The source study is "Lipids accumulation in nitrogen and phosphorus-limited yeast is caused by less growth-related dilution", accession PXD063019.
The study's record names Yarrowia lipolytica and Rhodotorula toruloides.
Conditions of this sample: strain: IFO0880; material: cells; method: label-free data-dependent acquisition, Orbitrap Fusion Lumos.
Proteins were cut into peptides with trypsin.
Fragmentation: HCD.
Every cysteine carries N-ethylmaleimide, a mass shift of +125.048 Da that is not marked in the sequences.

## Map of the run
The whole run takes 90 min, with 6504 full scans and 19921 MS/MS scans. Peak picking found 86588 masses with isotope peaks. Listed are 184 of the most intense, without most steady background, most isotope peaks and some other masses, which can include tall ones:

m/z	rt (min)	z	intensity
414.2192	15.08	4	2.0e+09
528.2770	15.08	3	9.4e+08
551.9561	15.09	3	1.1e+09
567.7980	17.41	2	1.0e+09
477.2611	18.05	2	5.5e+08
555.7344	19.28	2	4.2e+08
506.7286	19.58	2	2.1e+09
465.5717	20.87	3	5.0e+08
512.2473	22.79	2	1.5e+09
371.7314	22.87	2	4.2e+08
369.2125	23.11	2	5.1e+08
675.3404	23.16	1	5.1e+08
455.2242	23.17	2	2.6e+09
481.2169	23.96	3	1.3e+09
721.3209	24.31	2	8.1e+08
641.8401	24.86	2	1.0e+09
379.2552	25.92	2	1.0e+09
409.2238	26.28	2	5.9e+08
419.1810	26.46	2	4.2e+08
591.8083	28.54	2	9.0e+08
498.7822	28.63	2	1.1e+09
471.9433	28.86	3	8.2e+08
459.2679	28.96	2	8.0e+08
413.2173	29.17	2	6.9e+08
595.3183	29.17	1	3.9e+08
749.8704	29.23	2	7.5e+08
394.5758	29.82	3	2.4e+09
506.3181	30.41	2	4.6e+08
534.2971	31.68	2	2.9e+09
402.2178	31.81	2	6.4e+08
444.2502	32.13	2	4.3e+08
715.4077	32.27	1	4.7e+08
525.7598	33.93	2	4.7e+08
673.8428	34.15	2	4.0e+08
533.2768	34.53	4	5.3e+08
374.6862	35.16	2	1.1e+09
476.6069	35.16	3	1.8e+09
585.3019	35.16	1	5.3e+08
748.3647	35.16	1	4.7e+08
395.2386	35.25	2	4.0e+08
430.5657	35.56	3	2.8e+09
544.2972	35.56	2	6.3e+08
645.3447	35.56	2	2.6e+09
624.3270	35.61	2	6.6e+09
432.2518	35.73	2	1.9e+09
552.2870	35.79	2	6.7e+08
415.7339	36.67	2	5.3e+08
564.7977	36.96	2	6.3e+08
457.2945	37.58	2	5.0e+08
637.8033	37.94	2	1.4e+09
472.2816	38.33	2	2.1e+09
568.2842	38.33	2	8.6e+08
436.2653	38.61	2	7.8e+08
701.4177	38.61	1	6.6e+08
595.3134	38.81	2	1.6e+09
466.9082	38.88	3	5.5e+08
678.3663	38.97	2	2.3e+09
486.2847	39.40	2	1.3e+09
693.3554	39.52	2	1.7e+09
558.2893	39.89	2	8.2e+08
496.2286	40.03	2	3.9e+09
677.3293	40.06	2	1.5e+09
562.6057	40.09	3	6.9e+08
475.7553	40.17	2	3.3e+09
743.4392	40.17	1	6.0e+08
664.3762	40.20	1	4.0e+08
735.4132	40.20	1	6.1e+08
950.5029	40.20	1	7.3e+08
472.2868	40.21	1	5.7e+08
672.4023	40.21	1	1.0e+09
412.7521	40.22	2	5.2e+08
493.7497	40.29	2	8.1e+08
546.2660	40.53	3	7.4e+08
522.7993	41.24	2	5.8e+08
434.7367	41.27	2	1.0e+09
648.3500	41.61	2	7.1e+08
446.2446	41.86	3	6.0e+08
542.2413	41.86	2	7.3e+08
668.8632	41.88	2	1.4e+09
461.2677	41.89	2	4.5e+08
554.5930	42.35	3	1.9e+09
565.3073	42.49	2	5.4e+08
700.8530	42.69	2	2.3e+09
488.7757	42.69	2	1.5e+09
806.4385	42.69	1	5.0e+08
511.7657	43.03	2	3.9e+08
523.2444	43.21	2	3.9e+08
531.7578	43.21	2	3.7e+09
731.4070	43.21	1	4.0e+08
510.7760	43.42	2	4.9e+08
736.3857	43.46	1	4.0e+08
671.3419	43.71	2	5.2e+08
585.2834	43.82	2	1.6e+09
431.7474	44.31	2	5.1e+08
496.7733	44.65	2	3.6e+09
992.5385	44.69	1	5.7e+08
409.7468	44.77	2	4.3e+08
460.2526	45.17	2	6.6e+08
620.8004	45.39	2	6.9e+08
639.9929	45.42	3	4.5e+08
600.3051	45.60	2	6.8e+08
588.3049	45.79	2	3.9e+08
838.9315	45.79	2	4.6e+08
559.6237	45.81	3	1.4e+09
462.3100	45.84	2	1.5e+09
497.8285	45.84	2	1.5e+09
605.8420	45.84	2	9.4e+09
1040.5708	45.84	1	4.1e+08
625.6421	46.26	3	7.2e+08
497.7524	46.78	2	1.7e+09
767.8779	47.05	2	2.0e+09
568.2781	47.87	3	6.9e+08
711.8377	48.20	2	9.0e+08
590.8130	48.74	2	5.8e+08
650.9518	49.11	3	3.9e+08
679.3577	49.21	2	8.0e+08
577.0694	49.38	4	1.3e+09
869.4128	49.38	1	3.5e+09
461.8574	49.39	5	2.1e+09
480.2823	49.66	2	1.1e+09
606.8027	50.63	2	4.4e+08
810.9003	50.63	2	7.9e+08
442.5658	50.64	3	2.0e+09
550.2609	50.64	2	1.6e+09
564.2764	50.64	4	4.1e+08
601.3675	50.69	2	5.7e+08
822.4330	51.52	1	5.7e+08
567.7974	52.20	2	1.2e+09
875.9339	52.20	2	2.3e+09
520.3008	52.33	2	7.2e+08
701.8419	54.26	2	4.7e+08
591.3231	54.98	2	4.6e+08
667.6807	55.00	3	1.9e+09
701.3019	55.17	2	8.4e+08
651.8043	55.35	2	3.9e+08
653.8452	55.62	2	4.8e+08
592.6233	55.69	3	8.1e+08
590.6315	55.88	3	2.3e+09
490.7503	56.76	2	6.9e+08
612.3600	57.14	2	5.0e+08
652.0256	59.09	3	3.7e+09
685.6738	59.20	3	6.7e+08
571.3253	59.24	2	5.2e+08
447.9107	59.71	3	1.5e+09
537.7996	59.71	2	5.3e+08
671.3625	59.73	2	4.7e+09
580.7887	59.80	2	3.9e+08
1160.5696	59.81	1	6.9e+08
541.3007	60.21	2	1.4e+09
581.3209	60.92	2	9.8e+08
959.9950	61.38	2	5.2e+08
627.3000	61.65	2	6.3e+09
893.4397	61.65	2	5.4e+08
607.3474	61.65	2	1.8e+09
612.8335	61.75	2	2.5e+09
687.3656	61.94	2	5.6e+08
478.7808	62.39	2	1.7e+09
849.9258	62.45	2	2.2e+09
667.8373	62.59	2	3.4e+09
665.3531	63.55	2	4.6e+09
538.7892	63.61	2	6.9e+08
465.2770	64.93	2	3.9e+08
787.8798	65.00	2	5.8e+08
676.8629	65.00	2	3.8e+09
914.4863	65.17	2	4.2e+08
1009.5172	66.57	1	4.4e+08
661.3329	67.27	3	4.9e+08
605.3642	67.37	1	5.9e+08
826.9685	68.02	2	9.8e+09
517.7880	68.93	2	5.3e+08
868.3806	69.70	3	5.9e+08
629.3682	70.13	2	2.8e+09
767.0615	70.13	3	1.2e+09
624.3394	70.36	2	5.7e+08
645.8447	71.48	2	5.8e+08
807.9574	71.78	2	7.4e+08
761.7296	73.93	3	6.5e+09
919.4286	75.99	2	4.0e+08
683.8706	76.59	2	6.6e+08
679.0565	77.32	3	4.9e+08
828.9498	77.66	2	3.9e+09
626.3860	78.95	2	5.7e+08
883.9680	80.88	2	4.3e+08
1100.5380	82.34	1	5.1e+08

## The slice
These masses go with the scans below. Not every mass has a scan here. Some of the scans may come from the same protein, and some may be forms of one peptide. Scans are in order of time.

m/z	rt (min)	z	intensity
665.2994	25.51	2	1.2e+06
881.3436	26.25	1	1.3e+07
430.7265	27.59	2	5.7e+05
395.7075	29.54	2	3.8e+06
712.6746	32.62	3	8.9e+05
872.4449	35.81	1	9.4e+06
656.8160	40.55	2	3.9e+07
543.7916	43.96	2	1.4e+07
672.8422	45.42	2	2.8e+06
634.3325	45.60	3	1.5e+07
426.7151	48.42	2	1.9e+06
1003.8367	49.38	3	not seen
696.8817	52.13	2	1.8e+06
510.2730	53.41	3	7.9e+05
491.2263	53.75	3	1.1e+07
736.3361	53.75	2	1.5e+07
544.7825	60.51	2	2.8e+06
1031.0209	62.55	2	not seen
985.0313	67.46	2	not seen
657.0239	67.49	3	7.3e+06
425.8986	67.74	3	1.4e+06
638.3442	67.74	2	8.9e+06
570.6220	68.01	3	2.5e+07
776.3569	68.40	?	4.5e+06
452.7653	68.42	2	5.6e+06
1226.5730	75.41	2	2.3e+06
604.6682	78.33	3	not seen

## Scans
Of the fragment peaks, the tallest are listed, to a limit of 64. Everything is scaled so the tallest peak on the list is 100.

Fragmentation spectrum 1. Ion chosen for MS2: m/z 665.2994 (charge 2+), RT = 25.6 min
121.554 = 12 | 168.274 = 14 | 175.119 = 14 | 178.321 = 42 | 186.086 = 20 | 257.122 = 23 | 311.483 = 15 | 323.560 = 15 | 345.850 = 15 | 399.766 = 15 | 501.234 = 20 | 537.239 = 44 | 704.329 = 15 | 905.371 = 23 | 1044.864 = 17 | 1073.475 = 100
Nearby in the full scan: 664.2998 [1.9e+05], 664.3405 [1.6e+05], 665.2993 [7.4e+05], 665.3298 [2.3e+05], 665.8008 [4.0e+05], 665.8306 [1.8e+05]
Plausible peptides:
1. NAAPAGSGGWGDNR, 90%
Annotation:
1073.475 y11
537.239 y11++
905.371 y9
257.122 b3
186.086 b2
175.119 y1

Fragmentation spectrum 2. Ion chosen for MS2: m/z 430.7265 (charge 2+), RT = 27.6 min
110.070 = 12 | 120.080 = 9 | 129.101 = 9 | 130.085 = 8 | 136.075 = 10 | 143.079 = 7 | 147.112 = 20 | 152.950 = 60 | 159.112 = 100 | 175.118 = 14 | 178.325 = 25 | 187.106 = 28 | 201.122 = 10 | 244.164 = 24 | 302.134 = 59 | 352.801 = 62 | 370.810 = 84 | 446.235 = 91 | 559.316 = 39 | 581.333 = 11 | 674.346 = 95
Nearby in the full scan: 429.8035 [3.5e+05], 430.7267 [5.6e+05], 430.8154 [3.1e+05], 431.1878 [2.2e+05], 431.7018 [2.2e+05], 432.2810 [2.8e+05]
Plausible peptides:
1. SVDIPSSR, 80%
Annotation:
159.112 a2
674.346 y6
446.235 y4
302.134 b3
559.316 y5
187.106 b2
175.118 y1

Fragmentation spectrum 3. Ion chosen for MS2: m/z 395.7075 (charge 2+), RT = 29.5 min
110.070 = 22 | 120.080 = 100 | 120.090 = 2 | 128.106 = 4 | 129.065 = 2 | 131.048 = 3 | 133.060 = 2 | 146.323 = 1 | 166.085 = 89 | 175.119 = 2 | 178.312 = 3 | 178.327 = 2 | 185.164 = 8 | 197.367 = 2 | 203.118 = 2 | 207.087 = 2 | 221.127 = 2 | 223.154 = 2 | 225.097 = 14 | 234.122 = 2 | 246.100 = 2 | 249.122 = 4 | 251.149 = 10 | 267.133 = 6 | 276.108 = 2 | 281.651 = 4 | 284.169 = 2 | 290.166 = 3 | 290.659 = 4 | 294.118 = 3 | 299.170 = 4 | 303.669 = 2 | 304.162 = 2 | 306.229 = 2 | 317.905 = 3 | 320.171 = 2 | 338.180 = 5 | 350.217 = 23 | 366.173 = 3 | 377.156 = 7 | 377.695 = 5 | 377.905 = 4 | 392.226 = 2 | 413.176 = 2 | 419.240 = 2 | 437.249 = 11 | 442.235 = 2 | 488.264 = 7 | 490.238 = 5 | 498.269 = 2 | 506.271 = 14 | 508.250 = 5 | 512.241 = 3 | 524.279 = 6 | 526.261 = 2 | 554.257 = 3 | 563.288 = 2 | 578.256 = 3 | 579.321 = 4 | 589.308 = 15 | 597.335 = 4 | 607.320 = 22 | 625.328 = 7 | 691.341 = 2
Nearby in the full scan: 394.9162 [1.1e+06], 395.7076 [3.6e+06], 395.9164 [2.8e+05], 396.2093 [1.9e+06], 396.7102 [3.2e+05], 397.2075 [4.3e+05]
Plausible peptides:
1. VLHSSTF, 98%
Annotation:
120.080 Imm-F
166.085 y1
350.217 b3
110.070 Imm-H
607.320 b6-H2O
225.097 int(HS)
506.271 b5-H2O
437.249 b4
251.149 int(LH)
185.164 a2
625.328 b6
524.279 b5
267.133 y2
338.180 int(LHS)
249.122 y2-H2O
597.335 a6
578.256 y5
207.087 int(HS-H2O)
413.176 int(HSST)
419.240 b4-H2O
304.162 b6-H2O++
223.154 int(LH-CO)
691.341 y6
320.171 int(LHS-H2O)

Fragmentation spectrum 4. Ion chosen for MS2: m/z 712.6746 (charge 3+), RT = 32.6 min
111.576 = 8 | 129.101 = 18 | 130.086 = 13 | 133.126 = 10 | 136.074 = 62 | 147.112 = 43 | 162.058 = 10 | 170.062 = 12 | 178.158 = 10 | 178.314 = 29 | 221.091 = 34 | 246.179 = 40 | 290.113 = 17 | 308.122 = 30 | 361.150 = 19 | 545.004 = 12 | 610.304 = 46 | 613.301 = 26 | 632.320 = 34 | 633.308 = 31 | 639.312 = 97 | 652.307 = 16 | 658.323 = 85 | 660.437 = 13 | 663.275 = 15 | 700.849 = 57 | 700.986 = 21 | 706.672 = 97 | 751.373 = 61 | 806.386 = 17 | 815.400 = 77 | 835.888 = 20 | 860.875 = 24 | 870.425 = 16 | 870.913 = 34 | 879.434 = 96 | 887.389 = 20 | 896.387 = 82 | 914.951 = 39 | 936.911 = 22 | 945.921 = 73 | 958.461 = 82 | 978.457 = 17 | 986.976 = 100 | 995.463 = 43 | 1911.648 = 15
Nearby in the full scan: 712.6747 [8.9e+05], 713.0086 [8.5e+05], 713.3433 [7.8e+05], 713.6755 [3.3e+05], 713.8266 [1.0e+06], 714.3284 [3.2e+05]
Plausible peptides:
1. YGSAQQTHTSMRENEAVVK, 99%
Annotation:
986.976 y18++
639.312 y17+++
706.672 prec-H2O+++
879.434 y15++
658.323 y18+++
896.387 b16++
958.461 y17++
815.400 y14++
945.921 b17++
136.074 Imm-Y
751.373 y13++
700.849 y12++
610.304 y16+++
995.463 b18++
147.112 y1
246.179 y2
914.951 y16++
221.091 b2
632.320 y11++
870.913 y15-NH3++
308.122 b3
860.875 b15++
936.911 b17-H2O++
887.389 b16-H2O++
361.150 b4-H2O
129.101 y1-H2O
806.386 y14-H2O++
290.113 b3-H2O
978.457 y18-NH3++
870.425 y15-H2O++
130.086 y1-NH3

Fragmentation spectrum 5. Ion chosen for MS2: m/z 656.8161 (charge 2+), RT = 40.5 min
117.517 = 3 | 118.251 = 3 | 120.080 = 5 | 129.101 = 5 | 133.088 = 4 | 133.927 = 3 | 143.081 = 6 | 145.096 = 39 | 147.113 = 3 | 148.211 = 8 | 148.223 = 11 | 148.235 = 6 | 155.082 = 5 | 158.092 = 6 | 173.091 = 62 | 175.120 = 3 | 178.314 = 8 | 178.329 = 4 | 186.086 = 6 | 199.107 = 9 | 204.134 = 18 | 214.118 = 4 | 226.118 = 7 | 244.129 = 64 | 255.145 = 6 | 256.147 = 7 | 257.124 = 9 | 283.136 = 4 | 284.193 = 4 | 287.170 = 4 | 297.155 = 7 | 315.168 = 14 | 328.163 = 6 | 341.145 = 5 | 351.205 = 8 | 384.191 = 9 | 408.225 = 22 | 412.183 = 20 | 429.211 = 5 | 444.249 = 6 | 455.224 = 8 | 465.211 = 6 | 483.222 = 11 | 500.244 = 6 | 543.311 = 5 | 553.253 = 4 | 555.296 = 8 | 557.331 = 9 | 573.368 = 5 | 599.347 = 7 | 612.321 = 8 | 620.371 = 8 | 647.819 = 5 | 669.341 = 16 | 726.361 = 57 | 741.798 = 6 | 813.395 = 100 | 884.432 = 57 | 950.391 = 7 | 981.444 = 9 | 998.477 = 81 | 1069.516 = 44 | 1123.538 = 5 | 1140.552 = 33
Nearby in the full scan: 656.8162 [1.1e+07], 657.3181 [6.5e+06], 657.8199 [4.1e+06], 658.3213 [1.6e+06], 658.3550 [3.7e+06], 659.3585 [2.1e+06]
Plausible peptides:
1. TAAANASGGGFGFGK, 99%
Annotation:
813.395 y9
998.477 y11
244.129 b3
173.091 b2
726.361 y8
884.432 y10
1069.516 y12
145.096 a2
1140.552 y13
408.225 y4
412.183 b5-NH3
204.134 y2
669.341 y7
315.168 b4
483.222 b6-NH3
257.124 int(AAN)
981.444 y11-NH3
555.296 y5
351.205 y3
612.321 y6
297.155 b4-H2O
226.118 b3-H2O
328.163 int(AAAN)
500.244 b6
143.081 int(AA)
647.819 prec-H2O++
155.082 b2-H2O
129.101 y1-H2O
120.080 Imm-F
1123.538 y13-NH3
429.211 b5
214.118 int(AAA)
147.113 y1

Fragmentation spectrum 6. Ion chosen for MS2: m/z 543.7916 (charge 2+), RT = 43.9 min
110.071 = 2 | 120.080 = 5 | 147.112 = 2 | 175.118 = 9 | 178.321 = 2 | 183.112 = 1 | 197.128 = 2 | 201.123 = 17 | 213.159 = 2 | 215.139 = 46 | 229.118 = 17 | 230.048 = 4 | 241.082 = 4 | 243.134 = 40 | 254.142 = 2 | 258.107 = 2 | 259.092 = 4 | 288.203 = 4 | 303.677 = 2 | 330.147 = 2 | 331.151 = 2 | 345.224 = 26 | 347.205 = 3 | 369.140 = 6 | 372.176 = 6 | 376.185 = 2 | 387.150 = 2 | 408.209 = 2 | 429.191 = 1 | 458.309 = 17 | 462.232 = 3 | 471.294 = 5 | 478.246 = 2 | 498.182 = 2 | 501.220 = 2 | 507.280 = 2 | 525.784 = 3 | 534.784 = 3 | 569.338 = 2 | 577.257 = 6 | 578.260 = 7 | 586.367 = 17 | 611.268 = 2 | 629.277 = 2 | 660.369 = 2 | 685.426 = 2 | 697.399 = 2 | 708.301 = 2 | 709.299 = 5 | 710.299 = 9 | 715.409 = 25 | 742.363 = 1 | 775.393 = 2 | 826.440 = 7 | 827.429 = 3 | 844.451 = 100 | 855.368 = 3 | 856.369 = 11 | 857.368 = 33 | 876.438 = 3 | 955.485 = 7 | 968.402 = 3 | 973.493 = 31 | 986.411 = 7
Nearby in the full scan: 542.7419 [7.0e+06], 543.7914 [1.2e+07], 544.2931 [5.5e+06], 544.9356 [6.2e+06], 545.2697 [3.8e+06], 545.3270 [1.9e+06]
Plausible peptides:
1. LEEEQLGLR, 99%
Annotation:
844.451 y7
215.139 a2
243.134 b2
973.493 y8
345.224 y3
715.409 y6
586.367 y5
458.309 y4
175.118 y1
955.485 y8-H2O
826.440 y7-H2O
372.176 b3
369.140 int(EEQ-H2O)
241.082 int(EE-H2O)
288.203 y2
259.092 int(EE)
534.784 prec-H2O++
827.429 y7-NH3
501.220 b4
569.338 y5-NH3
611.268 b5-H2O
258.107 int(EQ)
697.399 y6-H2O
387.150 int(EEQ)
629.277 b5
478.246 y8-H2O++
742.363 b6
Probable co-eluting peptide: VEFMDDATR (2+), giving b2 229.118, y3 347.205, b3 376.185, y4 462.232, y5 577.257, y6 708.301, y7 855.368

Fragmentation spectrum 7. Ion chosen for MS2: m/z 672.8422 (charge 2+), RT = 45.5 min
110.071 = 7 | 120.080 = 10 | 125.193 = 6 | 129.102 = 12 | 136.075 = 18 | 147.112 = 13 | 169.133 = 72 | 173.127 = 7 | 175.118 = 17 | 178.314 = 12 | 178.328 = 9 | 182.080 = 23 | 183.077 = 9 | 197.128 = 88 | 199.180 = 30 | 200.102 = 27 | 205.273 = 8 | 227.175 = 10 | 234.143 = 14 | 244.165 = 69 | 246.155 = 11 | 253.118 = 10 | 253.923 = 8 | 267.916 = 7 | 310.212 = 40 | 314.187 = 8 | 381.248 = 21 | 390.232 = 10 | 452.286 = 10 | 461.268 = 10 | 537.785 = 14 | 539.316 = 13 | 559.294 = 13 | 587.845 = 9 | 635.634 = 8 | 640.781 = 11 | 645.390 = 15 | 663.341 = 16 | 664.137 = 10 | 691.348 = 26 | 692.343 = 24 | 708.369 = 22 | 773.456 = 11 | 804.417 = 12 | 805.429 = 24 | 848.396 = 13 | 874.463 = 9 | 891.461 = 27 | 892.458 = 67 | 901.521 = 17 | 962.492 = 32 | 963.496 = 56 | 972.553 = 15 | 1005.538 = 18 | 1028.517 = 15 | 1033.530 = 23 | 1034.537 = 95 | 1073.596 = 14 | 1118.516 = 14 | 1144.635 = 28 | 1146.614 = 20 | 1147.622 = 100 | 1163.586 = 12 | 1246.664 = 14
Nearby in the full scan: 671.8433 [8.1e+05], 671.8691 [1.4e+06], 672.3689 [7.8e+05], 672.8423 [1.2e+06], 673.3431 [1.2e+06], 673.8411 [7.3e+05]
Plausible peptides:
1. LIESHQPSISAY, 99%
Annotation:
892.458 b8
199.180 a2
691.348 b6-NH3
805.429 b7
182.080 y1
708.369 b6
136.075 Imm-Y
1005.538 b9
537.785 b10-H2O++
1118.516 y10
1163.586 b11
253.118 y2
227.175 b2
110.071 Imm-H

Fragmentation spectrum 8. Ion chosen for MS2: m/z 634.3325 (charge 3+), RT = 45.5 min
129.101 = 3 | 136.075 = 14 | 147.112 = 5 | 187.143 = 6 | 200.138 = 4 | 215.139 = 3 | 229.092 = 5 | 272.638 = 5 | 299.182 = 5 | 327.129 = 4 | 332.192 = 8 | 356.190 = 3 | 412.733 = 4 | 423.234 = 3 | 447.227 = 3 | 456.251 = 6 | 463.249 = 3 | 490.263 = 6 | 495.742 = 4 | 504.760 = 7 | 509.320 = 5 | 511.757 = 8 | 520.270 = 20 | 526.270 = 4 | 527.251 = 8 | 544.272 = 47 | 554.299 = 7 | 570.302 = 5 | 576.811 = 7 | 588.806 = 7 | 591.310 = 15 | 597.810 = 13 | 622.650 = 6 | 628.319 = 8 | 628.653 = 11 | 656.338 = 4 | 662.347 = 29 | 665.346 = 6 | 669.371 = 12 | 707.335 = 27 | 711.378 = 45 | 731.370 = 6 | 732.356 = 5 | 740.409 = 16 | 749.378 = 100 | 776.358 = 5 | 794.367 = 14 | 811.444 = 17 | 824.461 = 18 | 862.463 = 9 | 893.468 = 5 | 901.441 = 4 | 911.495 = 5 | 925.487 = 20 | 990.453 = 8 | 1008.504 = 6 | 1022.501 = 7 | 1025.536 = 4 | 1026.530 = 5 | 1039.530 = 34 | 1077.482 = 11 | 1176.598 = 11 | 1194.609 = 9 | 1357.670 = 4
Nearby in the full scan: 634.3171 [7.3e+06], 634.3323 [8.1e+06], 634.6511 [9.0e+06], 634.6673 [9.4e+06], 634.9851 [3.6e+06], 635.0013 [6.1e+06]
Plausible peptides:
1. TLAHFVAANNLSATNQTK, 99%
Annotation:
749.378 y7
1039.530 b10
662.347 y6
520.270 b10++
925.487 b9
811.444 b8
740.409 b7
591.310 y5
669.371 b6
628.653 prec-NH3+++
862.463 y8
511.757 b10-NH3++
576.811 b11++
1022.501 b10-NH3
490.263 y4
187.143 a2
731.370 y7-H2O
570.302 b5
732.356 y7-NH3
147.112 y1
229.092 int(NN)
463.249 b9++
129.101 y1-H2O
423.234 b4
356.190 int(VAAN)
215.139 b2

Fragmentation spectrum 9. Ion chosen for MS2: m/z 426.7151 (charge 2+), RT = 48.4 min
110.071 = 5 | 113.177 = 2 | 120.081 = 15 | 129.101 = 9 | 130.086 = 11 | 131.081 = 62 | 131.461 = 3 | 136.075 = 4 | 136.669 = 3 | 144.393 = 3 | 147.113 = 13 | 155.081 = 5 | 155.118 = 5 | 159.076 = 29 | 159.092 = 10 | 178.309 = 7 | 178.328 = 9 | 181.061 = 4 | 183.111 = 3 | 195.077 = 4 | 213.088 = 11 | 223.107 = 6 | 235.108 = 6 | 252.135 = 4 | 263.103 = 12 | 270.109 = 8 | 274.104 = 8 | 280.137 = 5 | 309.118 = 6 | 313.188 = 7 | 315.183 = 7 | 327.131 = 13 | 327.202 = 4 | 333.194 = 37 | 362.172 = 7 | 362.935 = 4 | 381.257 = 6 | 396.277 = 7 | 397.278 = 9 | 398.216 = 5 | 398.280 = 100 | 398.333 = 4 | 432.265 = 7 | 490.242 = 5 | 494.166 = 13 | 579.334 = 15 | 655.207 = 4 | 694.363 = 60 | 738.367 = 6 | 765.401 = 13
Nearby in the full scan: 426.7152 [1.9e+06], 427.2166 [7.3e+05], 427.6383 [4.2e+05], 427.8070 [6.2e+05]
Plausible peptides:
1. SADFVWK, 99%
Annotation:
131.081 a2
694.363 y5
333.194 y2
159.076 b2
120.081 Imm-F
579.334 y4
765.401 y6
147.113 y1
263.103 int(DF)
130.086 y1-NH3
159.092 Imm-W
274.104 b3
432.265 y3
315.183 y2-H2O
362.172 int(DFV)
235.108 int(DF-CO)

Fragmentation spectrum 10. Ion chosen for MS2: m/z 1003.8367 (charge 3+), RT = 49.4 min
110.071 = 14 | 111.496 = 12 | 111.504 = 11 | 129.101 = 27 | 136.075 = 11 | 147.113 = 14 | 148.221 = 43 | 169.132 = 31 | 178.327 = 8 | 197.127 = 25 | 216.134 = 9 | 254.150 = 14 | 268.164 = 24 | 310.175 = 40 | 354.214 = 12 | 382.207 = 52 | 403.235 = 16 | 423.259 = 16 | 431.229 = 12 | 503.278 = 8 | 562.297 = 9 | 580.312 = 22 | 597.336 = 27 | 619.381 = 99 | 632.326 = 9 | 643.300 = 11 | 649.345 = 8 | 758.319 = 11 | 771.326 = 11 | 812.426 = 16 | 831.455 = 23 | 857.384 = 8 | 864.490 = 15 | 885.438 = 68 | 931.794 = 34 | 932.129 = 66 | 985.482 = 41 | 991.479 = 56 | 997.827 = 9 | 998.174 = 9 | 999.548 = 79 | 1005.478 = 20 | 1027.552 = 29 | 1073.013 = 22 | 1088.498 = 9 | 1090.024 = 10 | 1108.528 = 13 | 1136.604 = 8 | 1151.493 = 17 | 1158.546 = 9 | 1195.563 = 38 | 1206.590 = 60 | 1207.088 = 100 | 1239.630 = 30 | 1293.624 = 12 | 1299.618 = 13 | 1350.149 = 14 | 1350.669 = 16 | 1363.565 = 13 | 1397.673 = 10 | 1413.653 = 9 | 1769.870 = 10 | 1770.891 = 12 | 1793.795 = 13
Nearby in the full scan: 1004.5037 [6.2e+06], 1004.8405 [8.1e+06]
Plausible peptides:
1. SKPVGQPVAYPDPSSSSSTHPAPDPVLYK via the M+1 peak, 90%
Annotation:
1207.088 y23++ isotope
619.381 y5
999.548 y9
885.438 y17++
932.129 y27+++ isotope
1206.590 y23++
991.479 y19++
382.207 int(PVGQ)
310.175 y2
1195.563 b24++
931.794 y27+++
169.132 int(PV-CO)
1239.630 b12
1027.552 b10
597.336 b6
129.101 y1-H2O
197.127 int(PV)
268.164 int(PVA)
831.455 y7
1073.013 y20++
580.312 b6-NH3
1005.478 b20++
423.259 y3
864.490 b9
254.150 int(PVG)
147.113 y1
1350.149 b27++
110.071 Imm-H
1108.528 y21++
431.229 int(PVAY)
1293.624 b26++
136.075 Imm-Y
1769.870 y17
216.134 b2
997.827 prec-NH3+++
1136.604 y10

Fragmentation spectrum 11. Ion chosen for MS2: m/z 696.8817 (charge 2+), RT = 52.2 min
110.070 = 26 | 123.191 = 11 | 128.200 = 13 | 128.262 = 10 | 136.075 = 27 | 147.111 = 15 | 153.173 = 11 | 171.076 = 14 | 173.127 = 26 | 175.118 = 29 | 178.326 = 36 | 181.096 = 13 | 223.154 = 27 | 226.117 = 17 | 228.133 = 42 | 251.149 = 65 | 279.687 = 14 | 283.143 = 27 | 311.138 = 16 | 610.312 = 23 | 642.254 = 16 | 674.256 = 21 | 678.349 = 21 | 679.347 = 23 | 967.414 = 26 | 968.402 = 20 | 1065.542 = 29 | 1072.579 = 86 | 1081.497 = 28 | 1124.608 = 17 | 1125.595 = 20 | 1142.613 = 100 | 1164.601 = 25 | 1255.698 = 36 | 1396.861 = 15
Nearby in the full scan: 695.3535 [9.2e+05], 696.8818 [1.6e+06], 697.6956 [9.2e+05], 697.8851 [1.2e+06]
Plausible peptides: unidentified

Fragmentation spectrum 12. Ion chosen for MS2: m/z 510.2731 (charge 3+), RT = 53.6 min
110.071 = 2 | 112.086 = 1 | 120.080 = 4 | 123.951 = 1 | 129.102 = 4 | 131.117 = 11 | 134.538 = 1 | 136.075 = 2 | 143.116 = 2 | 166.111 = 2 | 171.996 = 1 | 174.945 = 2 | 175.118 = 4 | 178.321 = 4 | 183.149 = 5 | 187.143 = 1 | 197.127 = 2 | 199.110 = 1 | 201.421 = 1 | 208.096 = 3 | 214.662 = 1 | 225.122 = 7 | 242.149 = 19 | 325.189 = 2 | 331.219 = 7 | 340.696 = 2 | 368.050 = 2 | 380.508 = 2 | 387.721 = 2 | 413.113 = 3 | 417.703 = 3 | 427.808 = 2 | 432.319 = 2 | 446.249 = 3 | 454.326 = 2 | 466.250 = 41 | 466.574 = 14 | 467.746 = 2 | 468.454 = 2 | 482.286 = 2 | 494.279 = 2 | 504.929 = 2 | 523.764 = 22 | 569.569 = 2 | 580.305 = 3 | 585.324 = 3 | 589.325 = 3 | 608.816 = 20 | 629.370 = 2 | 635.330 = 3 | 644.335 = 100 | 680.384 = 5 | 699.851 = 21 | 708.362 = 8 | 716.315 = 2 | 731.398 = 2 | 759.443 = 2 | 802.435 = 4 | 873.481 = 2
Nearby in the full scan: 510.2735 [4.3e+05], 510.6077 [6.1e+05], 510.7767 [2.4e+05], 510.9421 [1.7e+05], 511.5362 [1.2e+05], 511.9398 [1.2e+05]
Plausible peptides:
1. LQAGLN[+0.9840]GLSLDDRR, 99%
Annotation:
644.335 y12++
466.250 y8++
523.764 y9++
699.851 y13-NH3++
608.816 y11++
242.149 b2
708.362 y13++
331.219 y2
225.122 b2-NH3
175.118 y1
635.330 y12-H2O++
446.249 y3
580.305 y10++
166.111 y2++
112.086 Imm-R-NH3

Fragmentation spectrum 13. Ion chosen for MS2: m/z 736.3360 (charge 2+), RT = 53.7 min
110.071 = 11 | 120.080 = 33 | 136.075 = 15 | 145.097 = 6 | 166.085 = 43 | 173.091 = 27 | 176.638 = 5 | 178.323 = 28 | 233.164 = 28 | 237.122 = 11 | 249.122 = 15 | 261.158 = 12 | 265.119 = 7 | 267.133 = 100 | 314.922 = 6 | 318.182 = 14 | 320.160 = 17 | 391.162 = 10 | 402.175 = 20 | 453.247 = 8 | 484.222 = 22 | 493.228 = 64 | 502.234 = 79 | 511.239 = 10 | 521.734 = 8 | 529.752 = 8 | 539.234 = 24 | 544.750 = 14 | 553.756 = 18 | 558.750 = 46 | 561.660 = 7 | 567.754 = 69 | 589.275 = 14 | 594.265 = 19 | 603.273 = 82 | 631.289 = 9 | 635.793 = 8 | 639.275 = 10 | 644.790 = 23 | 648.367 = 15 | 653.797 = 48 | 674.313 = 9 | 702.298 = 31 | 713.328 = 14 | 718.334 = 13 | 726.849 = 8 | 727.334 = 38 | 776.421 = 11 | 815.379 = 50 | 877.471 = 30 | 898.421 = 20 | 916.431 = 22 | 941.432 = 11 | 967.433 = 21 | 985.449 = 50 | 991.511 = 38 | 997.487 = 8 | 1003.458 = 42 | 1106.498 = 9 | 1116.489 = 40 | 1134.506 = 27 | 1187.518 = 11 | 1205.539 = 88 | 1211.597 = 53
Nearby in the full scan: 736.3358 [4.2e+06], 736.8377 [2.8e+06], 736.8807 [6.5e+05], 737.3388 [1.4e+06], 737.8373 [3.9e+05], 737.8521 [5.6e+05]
Plausible peptides:
1. TYHHYLTSMATF, 99%
Annotation:
267.133 y2
1205.539 b10
603.273 b10++
502.234 b8++
567.754 b9++
493.228 b8-H2O++
985.449 b8-H2O
815.379 b6
653.797 b11++
558.750 b9-H2O++
166.085 y1
1003.458 b8
1116.489 b9-H2O
727.334 prec-H2O++
120.080 Imm-F
702.298 b5
1134.506 b9
173.091 int(AT)
539.234 b4
644.790 b11-H2O++
916.431 b7
402.175 b3
898.421 b7-H2O
594.265 b10-H2O++
320.160 y3-H2O
136.075 Imm-Y
249.122 y2-H2O
1187.518 b10-H2O
237.122 a2
110.071 Imm-H
639.275 y6-H2O
511.239 a4
391.162 int(TSMA)
1106.498 a9
265.119 b2
145.097 int(AT-CO)

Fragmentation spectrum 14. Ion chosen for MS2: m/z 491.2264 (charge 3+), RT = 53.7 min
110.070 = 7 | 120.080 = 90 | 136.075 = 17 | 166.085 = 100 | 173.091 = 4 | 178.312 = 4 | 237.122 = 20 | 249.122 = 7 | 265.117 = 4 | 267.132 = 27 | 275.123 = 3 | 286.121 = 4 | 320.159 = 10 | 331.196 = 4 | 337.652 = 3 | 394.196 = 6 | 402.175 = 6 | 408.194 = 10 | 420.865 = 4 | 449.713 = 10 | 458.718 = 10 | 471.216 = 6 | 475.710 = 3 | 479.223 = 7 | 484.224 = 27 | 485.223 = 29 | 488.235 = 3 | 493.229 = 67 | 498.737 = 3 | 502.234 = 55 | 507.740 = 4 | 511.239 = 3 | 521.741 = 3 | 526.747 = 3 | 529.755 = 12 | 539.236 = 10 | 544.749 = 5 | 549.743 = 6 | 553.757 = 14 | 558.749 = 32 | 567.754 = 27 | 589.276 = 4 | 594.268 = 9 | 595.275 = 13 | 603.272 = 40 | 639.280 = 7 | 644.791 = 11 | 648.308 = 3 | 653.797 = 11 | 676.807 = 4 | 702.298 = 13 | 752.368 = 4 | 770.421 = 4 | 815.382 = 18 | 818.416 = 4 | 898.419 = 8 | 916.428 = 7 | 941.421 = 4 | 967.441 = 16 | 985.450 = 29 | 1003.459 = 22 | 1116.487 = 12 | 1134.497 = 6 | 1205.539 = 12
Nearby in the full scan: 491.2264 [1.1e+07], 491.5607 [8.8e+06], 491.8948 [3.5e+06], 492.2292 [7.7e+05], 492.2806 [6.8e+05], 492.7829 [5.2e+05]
Same neutral mass as scan 13, in a different charge state and at about the same time. Recurring here: that scan's b8++, b9, b9++, b10, b10++, b11++, y1 and y2.
Plausible peptides:
1. TYHHYLTSMATF, 99%
Annotation:
166.085 y1
120.080 Imm-F
493.229 b8-H2O++
502.234 b8++
603.272 b10++
558.749 b9-H2O++
485.223 prec-H2O+++
985.450 b8-H2O
567.754 b9++
267.132 y2
1003.459 b8
237.122 a2
815.382 b6
136.075 Imm-Y
595.275 y10-H2O++
702.298 b5
1205.539 b10
1116.487 b9-H2O
653.797 b11++
644.791 b11-H2O++
320.159 y3-H2O
458.718 b7++
539.236 b4
408.194 b6++
449.713 b7-H2O++
594.268 b10-H2O++
898.419 b7-H2O
916.428 b7
639.280 y6-H2O
249.122 y2-H2O
110.070 Imm-H
402.175 b3
1134.497 b9
173.091 int(AT)
676.807 y11-H2O++
265.117 b2
752.368 y7-H2O
511.239 a4
275.123 int(HH)
526.747 y9-H2O++

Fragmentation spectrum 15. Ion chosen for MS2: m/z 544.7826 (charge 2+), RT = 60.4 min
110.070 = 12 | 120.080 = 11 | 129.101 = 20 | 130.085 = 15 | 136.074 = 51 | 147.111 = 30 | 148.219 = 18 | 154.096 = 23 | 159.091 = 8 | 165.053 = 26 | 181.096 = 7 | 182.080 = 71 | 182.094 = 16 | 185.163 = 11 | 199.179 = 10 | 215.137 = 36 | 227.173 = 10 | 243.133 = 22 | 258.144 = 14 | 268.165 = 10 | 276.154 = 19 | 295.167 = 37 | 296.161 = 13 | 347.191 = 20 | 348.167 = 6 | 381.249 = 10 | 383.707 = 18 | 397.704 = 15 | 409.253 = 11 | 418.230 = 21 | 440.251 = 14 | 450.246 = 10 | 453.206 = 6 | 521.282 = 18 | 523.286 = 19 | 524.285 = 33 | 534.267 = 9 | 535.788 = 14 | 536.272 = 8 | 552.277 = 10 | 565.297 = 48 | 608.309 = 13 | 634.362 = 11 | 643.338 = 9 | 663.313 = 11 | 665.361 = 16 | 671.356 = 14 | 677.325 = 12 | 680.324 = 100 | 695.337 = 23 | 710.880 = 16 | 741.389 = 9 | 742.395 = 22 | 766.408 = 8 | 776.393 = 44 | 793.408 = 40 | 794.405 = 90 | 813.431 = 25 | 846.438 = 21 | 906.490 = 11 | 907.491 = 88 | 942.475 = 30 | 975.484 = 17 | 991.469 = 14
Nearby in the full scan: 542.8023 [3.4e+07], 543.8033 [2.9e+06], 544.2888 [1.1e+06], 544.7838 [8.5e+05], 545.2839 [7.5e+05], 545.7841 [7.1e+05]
Plausible peptides:
1. [-17.0265]-QALLDFAAEK, 99%
Annotation:
680.324 y6
565.297 y5
776.393 y7-NH3
793.408 y7
147.111 y1
418.230 y4
129.101 y1-H2O
347.191 y3
276.154 y2
130.085 y1-NH3
258.144 y2-H2O
296.161 b3
120.080 Imm-F
906.490 y8
268.165 a3
536.272 prec-NH3++

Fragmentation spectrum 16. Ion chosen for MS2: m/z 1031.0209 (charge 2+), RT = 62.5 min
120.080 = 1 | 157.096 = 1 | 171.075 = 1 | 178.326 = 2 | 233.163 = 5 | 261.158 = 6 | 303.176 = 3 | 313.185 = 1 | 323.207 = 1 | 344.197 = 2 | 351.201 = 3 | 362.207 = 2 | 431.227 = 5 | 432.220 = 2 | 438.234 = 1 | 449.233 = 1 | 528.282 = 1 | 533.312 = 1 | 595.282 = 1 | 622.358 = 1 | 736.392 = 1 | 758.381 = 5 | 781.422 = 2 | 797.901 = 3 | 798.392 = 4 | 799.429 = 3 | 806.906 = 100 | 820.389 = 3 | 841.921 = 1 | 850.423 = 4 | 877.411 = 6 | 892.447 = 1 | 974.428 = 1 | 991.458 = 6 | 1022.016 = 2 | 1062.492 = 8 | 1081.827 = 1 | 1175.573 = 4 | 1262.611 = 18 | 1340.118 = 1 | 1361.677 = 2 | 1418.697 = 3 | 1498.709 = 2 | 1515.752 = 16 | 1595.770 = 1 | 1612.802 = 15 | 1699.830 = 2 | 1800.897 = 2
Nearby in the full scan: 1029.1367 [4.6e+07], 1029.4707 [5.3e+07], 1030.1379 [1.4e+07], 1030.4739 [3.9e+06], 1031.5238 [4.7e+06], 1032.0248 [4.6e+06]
Plausible peptides:
1. IFTSPPGVSLANGPQYEQR, 99%
Annotation:
806.906 y15++
1262.611 y11
1515.752 y14
1612.802 y15
1062.492 y9
261.158 b2
877.411 y7
991.458 y8
431.227 b4-H2O
758.381 y14++
233.163 a2
1175.573 y10
850.423 y16++
798.392 y15-NH3++
351.201 int(PPGV)
820.389 y6
303.176 y2
1418.697 y13
799.429 b8
797.901 y15-H2O++
1699.830 y16
344.197 b3-H2O
1022.016 prec-H2O++
362.207 b3
1361.677 y12
781.422 b8-H2O
1498.709 y14-NH3
1800.897 y17
432.220 y3
1595.770 y15-NH3
157.096 int(GV)
438.234 int(PPGVS)
595.282 y4
120.080 Imm-F
528.282 b5-H2O
974.428 y8-NH3
449.233 b4

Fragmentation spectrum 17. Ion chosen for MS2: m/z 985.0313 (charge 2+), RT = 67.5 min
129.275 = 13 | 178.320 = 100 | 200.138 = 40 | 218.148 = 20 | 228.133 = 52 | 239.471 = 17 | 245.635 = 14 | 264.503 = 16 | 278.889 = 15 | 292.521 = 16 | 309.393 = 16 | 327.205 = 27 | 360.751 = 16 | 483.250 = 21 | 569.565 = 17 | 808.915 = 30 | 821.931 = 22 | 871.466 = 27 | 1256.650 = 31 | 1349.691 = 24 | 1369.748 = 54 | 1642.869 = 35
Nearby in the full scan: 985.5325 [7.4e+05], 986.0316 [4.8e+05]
Plausible peptides:
1. NIVSSVLEHEQITTTVAK, 90%
Annotation:
1369.748 y12
228.133 b2
200.138 a2
1642.869 y15
1256.650 y11
871.466 y16++
327.205 b3
1349.691 b12
821.931 y15++
483.250 b5-H2O
218.148 y2

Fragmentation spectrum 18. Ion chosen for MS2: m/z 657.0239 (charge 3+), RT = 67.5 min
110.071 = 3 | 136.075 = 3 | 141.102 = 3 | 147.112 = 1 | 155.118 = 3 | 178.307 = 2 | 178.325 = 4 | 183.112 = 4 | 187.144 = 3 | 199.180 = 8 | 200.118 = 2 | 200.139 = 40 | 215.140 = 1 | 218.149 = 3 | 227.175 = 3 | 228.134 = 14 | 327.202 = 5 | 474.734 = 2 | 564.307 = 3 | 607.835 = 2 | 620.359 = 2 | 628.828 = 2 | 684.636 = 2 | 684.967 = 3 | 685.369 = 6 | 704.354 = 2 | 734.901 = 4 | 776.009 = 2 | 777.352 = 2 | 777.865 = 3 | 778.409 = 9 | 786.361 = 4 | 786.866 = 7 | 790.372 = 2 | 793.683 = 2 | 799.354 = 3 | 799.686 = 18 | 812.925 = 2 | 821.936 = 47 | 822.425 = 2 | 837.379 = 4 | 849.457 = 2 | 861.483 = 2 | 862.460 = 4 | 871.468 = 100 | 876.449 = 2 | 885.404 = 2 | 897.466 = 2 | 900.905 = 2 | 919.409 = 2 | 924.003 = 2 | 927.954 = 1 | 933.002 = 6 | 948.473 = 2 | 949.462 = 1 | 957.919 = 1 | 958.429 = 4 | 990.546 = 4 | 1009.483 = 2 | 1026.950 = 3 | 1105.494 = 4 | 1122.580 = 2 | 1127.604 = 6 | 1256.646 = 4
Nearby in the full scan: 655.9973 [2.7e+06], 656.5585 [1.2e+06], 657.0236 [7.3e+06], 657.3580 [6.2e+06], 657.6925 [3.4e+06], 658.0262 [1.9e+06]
The same neutral mass as scan 17, in a different charge state and at about the same time. Shared peaks include scan 17's b2, b3, y2, y11, y15++ and y16++.
Plausible peptides:
1. NIVSSVLEHEQITTTVAK, 99%
Annotation:
871.468 y16++
821.936 y15++
200.139 a2
228.134 b2
685.369 y12++
1127.604 y10
327.202 b3
862.460 y16-H2O++
990.546 y9
1256.646 y11
734.901 y13++
218.149 y2
110.071 Imm-H
564.307 y10++
187.144 int(IT-CO)
812.925 y15-H2O++
620.359 y6
628.828 y11++
147.112 y1
215.140 int(IT)

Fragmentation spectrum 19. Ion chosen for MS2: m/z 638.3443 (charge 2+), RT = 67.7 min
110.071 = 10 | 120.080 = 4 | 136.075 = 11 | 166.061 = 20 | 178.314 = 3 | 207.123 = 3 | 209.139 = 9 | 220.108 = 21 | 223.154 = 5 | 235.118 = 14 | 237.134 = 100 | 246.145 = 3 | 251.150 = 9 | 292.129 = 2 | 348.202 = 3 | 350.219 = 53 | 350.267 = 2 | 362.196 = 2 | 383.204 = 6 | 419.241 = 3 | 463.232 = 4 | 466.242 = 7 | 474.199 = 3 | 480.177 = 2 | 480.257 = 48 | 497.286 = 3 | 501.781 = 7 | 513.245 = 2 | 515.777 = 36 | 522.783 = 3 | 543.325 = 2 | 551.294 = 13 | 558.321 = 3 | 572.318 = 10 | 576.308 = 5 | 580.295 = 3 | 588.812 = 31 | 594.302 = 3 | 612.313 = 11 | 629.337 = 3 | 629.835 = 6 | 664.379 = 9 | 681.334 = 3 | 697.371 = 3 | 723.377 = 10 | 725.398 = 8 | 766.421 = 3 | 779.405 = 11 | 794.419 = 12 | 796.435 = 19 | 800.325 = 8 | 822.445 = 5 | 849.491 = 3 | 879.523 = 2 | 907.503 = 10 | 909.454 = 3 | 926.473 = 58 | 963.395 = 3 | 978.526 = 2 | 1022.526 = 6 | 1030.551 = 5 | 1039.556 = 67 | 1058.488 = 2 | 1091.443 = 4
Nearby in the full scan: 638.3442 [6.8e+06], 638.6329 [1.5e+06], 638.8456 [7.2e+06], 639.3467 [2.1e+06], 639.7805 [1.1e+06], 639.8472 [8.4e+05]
Plausible peptides:
1. VHIFDIAPHLN, 99%
Annotation:
237.134 b2
1039.556 y9
926.473 y8
350.219 b3
480.257 y4
515.777 b9++
588.812 y10++
796.435 b7
235.118 int(PH)
551.294 y5
612.313 b5
779.405 y7
572.318 b10++
110.071 Imm-H
251.150 int(HI)
664.379 y6
209.139 a2
725.398 b6
383.204 y3
629.835 prec-NH3++
1022.526 y9-NH3
223.154 int(HI-CO)
1030.551 b9
463.232 y4-NH3
120.080 Imm-F
629.337 prec-H2O++
348.202 int(PHL)
246.145 y2
580.295 y10-NH3++
207.123 int(PH-CO)
497.286 b4
594.302 b5-H2O
909.454 y8-NH3
419.241 int(IAPH)
513.245 int(HIFD)

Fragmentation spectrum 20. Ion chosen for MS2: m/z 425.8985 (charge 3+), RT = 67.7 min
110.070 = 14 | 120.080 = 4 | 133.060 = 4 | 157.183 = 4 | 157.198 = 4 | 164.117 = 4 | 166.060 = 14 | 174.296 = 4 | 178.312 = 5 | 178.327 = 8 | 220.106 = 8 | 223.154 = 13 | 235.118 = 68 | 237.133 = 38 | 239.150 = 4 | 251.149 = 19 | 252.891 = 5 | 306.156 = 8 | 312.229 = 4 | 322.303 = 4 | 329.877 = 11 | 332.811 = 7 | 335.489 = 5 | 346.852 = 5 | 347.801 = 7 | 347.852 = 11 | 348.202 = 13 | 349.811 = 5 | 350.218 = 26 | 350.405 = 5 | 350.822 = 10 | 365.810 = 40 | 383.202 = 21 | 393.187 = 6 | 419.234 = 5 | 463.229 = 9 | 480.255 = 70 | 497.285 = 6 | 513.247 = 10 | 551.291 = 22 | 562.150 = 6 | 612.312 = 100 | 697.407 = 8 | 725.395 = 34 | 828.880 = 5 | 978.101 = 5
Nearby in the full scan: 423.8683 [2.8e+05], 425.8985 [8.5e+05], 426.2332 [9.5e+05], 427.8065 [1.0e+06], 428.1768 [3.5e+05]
The same neutral mass as scan 19, in a different charge state and at about the same time. Recurring here: scan 19's b2, b3, b4, b5, b6, y3, y4 and y5.
Plausible peptides:
1. VHIFDIAPHLN, 99%
Annotation:
612.312 b5
480.255 y4
235.118 int(PH)
237.133 b2
725.395 b6
350.218 b3
551.291 y5
383.202 y3
251.149 int(HI)
110.070 Imm-H
348.202 int(PHL)
223.154 int(HI-CO)
513.247 int(HIFD)
463.229 y4-NH3
306.156 int(APH)
497.285 b4
120.080 Imm-F
133.060 y1

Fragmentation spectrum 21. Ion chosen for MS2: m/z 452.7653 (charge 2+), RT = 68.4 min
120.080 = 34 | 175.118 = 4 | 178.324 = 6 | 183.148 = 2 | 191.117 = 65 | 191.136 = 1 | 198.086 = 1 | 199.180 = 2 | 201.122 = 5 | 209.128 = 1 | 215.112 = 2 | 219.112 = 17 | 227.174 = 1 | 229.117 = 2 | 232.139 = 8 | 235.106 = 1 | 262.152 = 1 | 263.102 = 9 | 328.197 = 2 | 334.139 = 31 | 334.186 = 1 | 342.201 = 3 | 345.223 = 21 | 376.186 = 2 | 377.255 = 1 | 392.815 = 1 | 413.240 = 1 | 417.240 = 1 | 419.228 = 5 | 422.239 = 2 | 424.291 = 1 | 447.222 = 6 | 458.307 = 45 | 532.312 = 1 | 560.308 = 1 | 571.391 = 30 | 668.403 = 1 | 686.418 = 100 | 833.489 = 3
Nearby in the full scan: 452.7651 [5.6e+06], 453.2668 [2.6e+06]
Plausible peptides:
1. AFDILIGR, 99%
Annotation:
686.418 y6
191.117 a2
458.307 y4
120.080 Imm-F
334.139 b3
571.391 y5
345.223 y3
219.112 b2
263.102 int(FD)
232.139 y2
447.222 b4
201.122 int(DI-CO)
419.228 a4
175.118 y1
342.201 int(DIL)
833.489 y7
229.117 int(DI)
328.197 y3-NH3
199.180 int(IL-CO)
215.112 y2-NH3
376.186 int(FDI)
532.312 a5
227.174 int(IL)
235.106 int(FD-CO)
560.308 b5
668.403 y6-H2O

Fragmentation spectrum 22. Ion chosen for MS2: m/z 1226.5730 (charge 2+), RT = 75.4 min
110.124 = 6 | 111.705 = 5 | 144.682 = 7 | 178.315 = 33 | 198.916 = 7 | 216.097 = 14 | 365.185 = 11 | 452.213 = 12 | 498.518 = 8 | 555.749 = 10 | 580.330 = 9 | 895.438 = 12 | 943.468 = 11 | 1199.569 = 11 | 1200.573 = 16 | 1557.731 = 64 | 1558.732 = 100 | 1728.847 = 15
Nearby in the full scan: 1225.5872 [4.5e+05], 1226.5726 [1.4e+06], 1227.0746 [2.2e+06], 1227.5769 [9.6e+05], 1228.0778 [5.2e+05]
Plausible peptides:
1. SQATYSSGLPNFGQAGSAYLSSMK, 90%
Annotation:
1558.732 y15 isotope
1557.731 y15
1200.573 y12 isotope
216.097 b2
452.213 y4
1199.569 y12
365.185 y3

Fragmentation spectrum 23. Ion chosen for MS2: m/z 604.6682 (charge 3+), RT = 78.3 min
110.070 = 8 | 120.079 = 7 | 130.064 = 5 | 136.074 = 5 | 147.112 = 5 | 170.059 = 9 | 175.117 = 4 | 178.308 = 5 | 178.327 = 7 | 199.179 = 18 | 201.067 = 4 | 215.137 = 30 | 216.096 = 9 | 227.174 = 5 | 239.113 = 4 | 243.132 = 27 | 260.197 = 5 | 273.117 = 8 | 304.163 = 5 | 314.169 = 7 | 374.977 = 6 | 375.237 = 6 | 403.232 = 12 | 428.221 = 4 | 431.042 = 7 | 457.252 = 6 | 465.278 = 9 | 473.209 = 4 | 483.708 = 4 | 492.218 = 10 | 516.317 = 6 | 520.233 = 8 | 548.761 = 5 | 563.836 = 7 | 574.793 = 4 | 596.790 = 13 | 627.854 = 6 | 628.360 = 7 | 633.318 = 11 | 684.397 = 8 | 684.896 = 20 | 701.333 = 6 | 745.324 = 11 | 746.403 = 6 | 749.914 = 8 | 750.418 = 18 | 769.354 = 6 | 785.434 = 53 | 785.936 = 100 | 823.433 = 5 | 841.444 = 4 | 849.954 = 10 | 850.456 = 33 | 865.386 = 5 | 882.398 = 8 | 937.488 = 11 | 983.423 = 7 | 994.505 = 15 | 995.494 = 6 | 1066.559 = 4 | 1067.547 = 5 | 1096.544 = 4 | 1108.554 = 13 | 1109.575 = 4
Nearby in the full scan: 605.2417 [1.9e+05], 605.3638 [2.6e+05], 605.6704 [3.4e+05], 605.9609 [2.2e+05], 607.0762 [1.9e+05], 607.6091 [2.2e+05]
Plausible peptides:
1. LEAMLEALRPGLEELK, 99%
Annotation:
785.434 y7
215.137 a2
243.132 b2
849.954 y15++
684.397 y12++
749.914 y13++
628.360 y11++ isotope
314.169 b3
627.854 y11++
147.112 y1
260.197 y2
841.444 y15-NH3++

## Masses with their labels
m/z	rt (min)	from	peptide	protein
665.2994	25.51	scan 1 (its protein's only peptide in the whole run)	NAAPAGSGGWGDNR	Uncharacterized protein (A0A2T0A0X9) (rests on one peptide)
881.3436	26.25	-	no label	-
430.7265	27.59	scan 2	SVDIPSSR (uncertain)	phosphatidate phosphatase (A0A0K3C714), if the peptide is right
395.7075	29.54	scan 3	VLHSSTF	BY PROTMAP: gi|472587509|gb|EMS25005.1| cohesin complex subunit SA-1/2 [Rhodosporidium toruloides NP11] gi|647398558|emb|CDR42575.1| RHTO0S07e01508g1_1 [Rhodosporidium toruloides] (A0A0K3CDJ1)
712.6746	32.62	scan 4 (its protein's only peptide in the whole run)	YGSAQQTHTSMRENEAVVK	Signal recognition particle receptor subunit beta (A0A0K3CGR3) (rests on one peptide)
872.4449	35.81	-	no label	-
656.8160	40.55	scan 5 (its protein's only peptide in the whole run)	TAAANASGGGFGFGK	Uncharacterized protein (A0A0K3C9Z1) (rests on one peptide)
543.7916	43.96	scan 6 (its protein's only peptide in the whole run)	LEEEQLGLR	Phospho-2-dehydro-3-deoxyheptonate aldolase (A0A0K3CLR7) (rests on one peptide)
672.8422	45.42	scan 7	LIESHQPSISAY	Uncharacterized protein (A0A2T0AHA1)
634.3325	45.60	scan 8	TLAHFVAANNLSATNQTK	BY PROTMAP: gi|472587509|gb|EMS25005.1| cohesin complex subunit SA-1/2 [Rhodosporidium toruloides NP11] gi|647398558|emb|CDR42575.1| RHTO0S07e01508g1_1 [Rhodosporidium toruloides] (A0A0K3CDJ1)
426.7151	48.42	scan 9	SADFVWK	BY PROTMAP: gi|342320526|gb|EGU12466.1| ATP dependent helicase [Rhodotorula glutinis ATCC 204091] (A0A0K3CH32)
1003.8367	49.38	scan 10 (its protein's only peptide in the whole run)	SKPVGQPVAYPDPSSSSSTHPAPDPVLYK via the M+1 peak	Phospho-2-dehydro-3-deoxyheptonate aldolase (A0A0K3CLR7) (rests on one peptide)
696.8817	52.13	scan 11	no label	-
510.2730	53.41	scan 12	LQAGLN[+0.9840]GLSLDDRR	phosphatidate phosphatase (A0A0K3C714)
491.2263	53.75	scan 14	TYHHYLTSMATF	RNA recognition motif-type RNA-binding protein (A0A2T0AAF8)
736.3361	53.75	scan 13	TYHHYLTSMATF	RNA recognition motif-type RNA-binding protein (A0A2T0AAF8)
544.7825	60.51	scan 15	[-17.0265]-QALLDFAAEK	Argininosuccinate synthase (A0A061AQK2)
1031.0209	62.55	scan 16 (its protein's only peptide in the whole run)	IFTSPPGVSLANGPQYEQR	NAD-specific glutamate dehydrogenase (A0A061B3U6) (rests on one peptide)
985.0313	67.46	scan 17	NIVSSVLEHEQITTTVAK	RNA recognition motif-type RNA-binding protein (A0A2T0AAF8)
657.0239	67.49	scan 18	NIVSSVLEHEQITTTVAK	RNA recognition motif-type RNA-binding protein (A0A2T0AAF8)
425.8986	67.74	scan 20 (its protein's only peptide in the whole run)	VHIFDIAPHLN	Glutamate-rich WD repeat-containing protein 1 (A0A0K3CDG0) (rests on one peptide)
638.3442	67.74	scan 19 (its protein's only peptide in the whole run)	VHIFDIAPHLN	Glutamate-rich WD repeat-containing protein 1 (A0A0K3CDG0) (rests on one peptide)
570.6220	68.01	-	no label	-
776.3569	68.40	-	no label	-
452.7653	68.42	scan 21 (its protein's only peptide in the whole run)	AFDILIGR	FGENESH: predicted gene_8.76 protein (A0A0K3CIQ4) (rests on one peptide)
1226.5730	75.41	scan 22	SQATYSSGLPNFGQAGSAYLSSMK	BY PROTMAP: gi|342320526|gb|EGU12466.1| ATP dependent helicase [Rhodotorula glutinis ATCC 204091] (A0A0K3CH32)
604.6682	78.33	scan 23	LEAMLEALRPGLEELK	Uncharacterized protein (A0A2T0AHA1)

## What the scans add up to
- Scans 3 and 8: 2 peptides of BY PROTMAP: gi|472587509|gb|EMS25005.1| cohesin complex subunit SA-1/2 [Rhodosporidium toruloides NP11] gi|647398558|emb|CDR42575.1| RHTO0S07e01508g1_1 [Rhodosporidium toruloides] (FGENESH: predicted gene_7.15, A0A0K3CDJ1). These scans cover residues 818-835 and 1138-1144 of its 1530 residues.
- Scans 6 and 10: 2 peptides of Phospho-2-dehydro-3-deoxyheptonate aldolase (FGENESH: predicted gene_7.397, A0A0K3CLR7). These scans cover residues 20-48 and 462-470 of its 521 residues.
- Scans 7 and 23: 2 peptides of Uncharacterized protein (AAT19DRAFT_8469, A0A2T0AHA1). These scans cover residues 832-843 and 873-888 of its 946 residues.
- Scans 9 and 22: 2 peptides of BY PROTMAP: gi|342320526|gb|EGU12466.1| ATP dependent helicase [Rhodotorula glutinis ATCC 204091] (FGENESH: predicted gene_7.148, A0A0K3CH32). These scans cover residues 402-408 and 973-996 of its 1086 residues.
- Scans 13, 14, 17 and 18: 2 peptides of RNA recognition motif-type RNA-binding protein (AAT19DRAFT_14009, A0A2T0AAF8). These scans cover residues 23-40 and 247-258 of its 366 residues.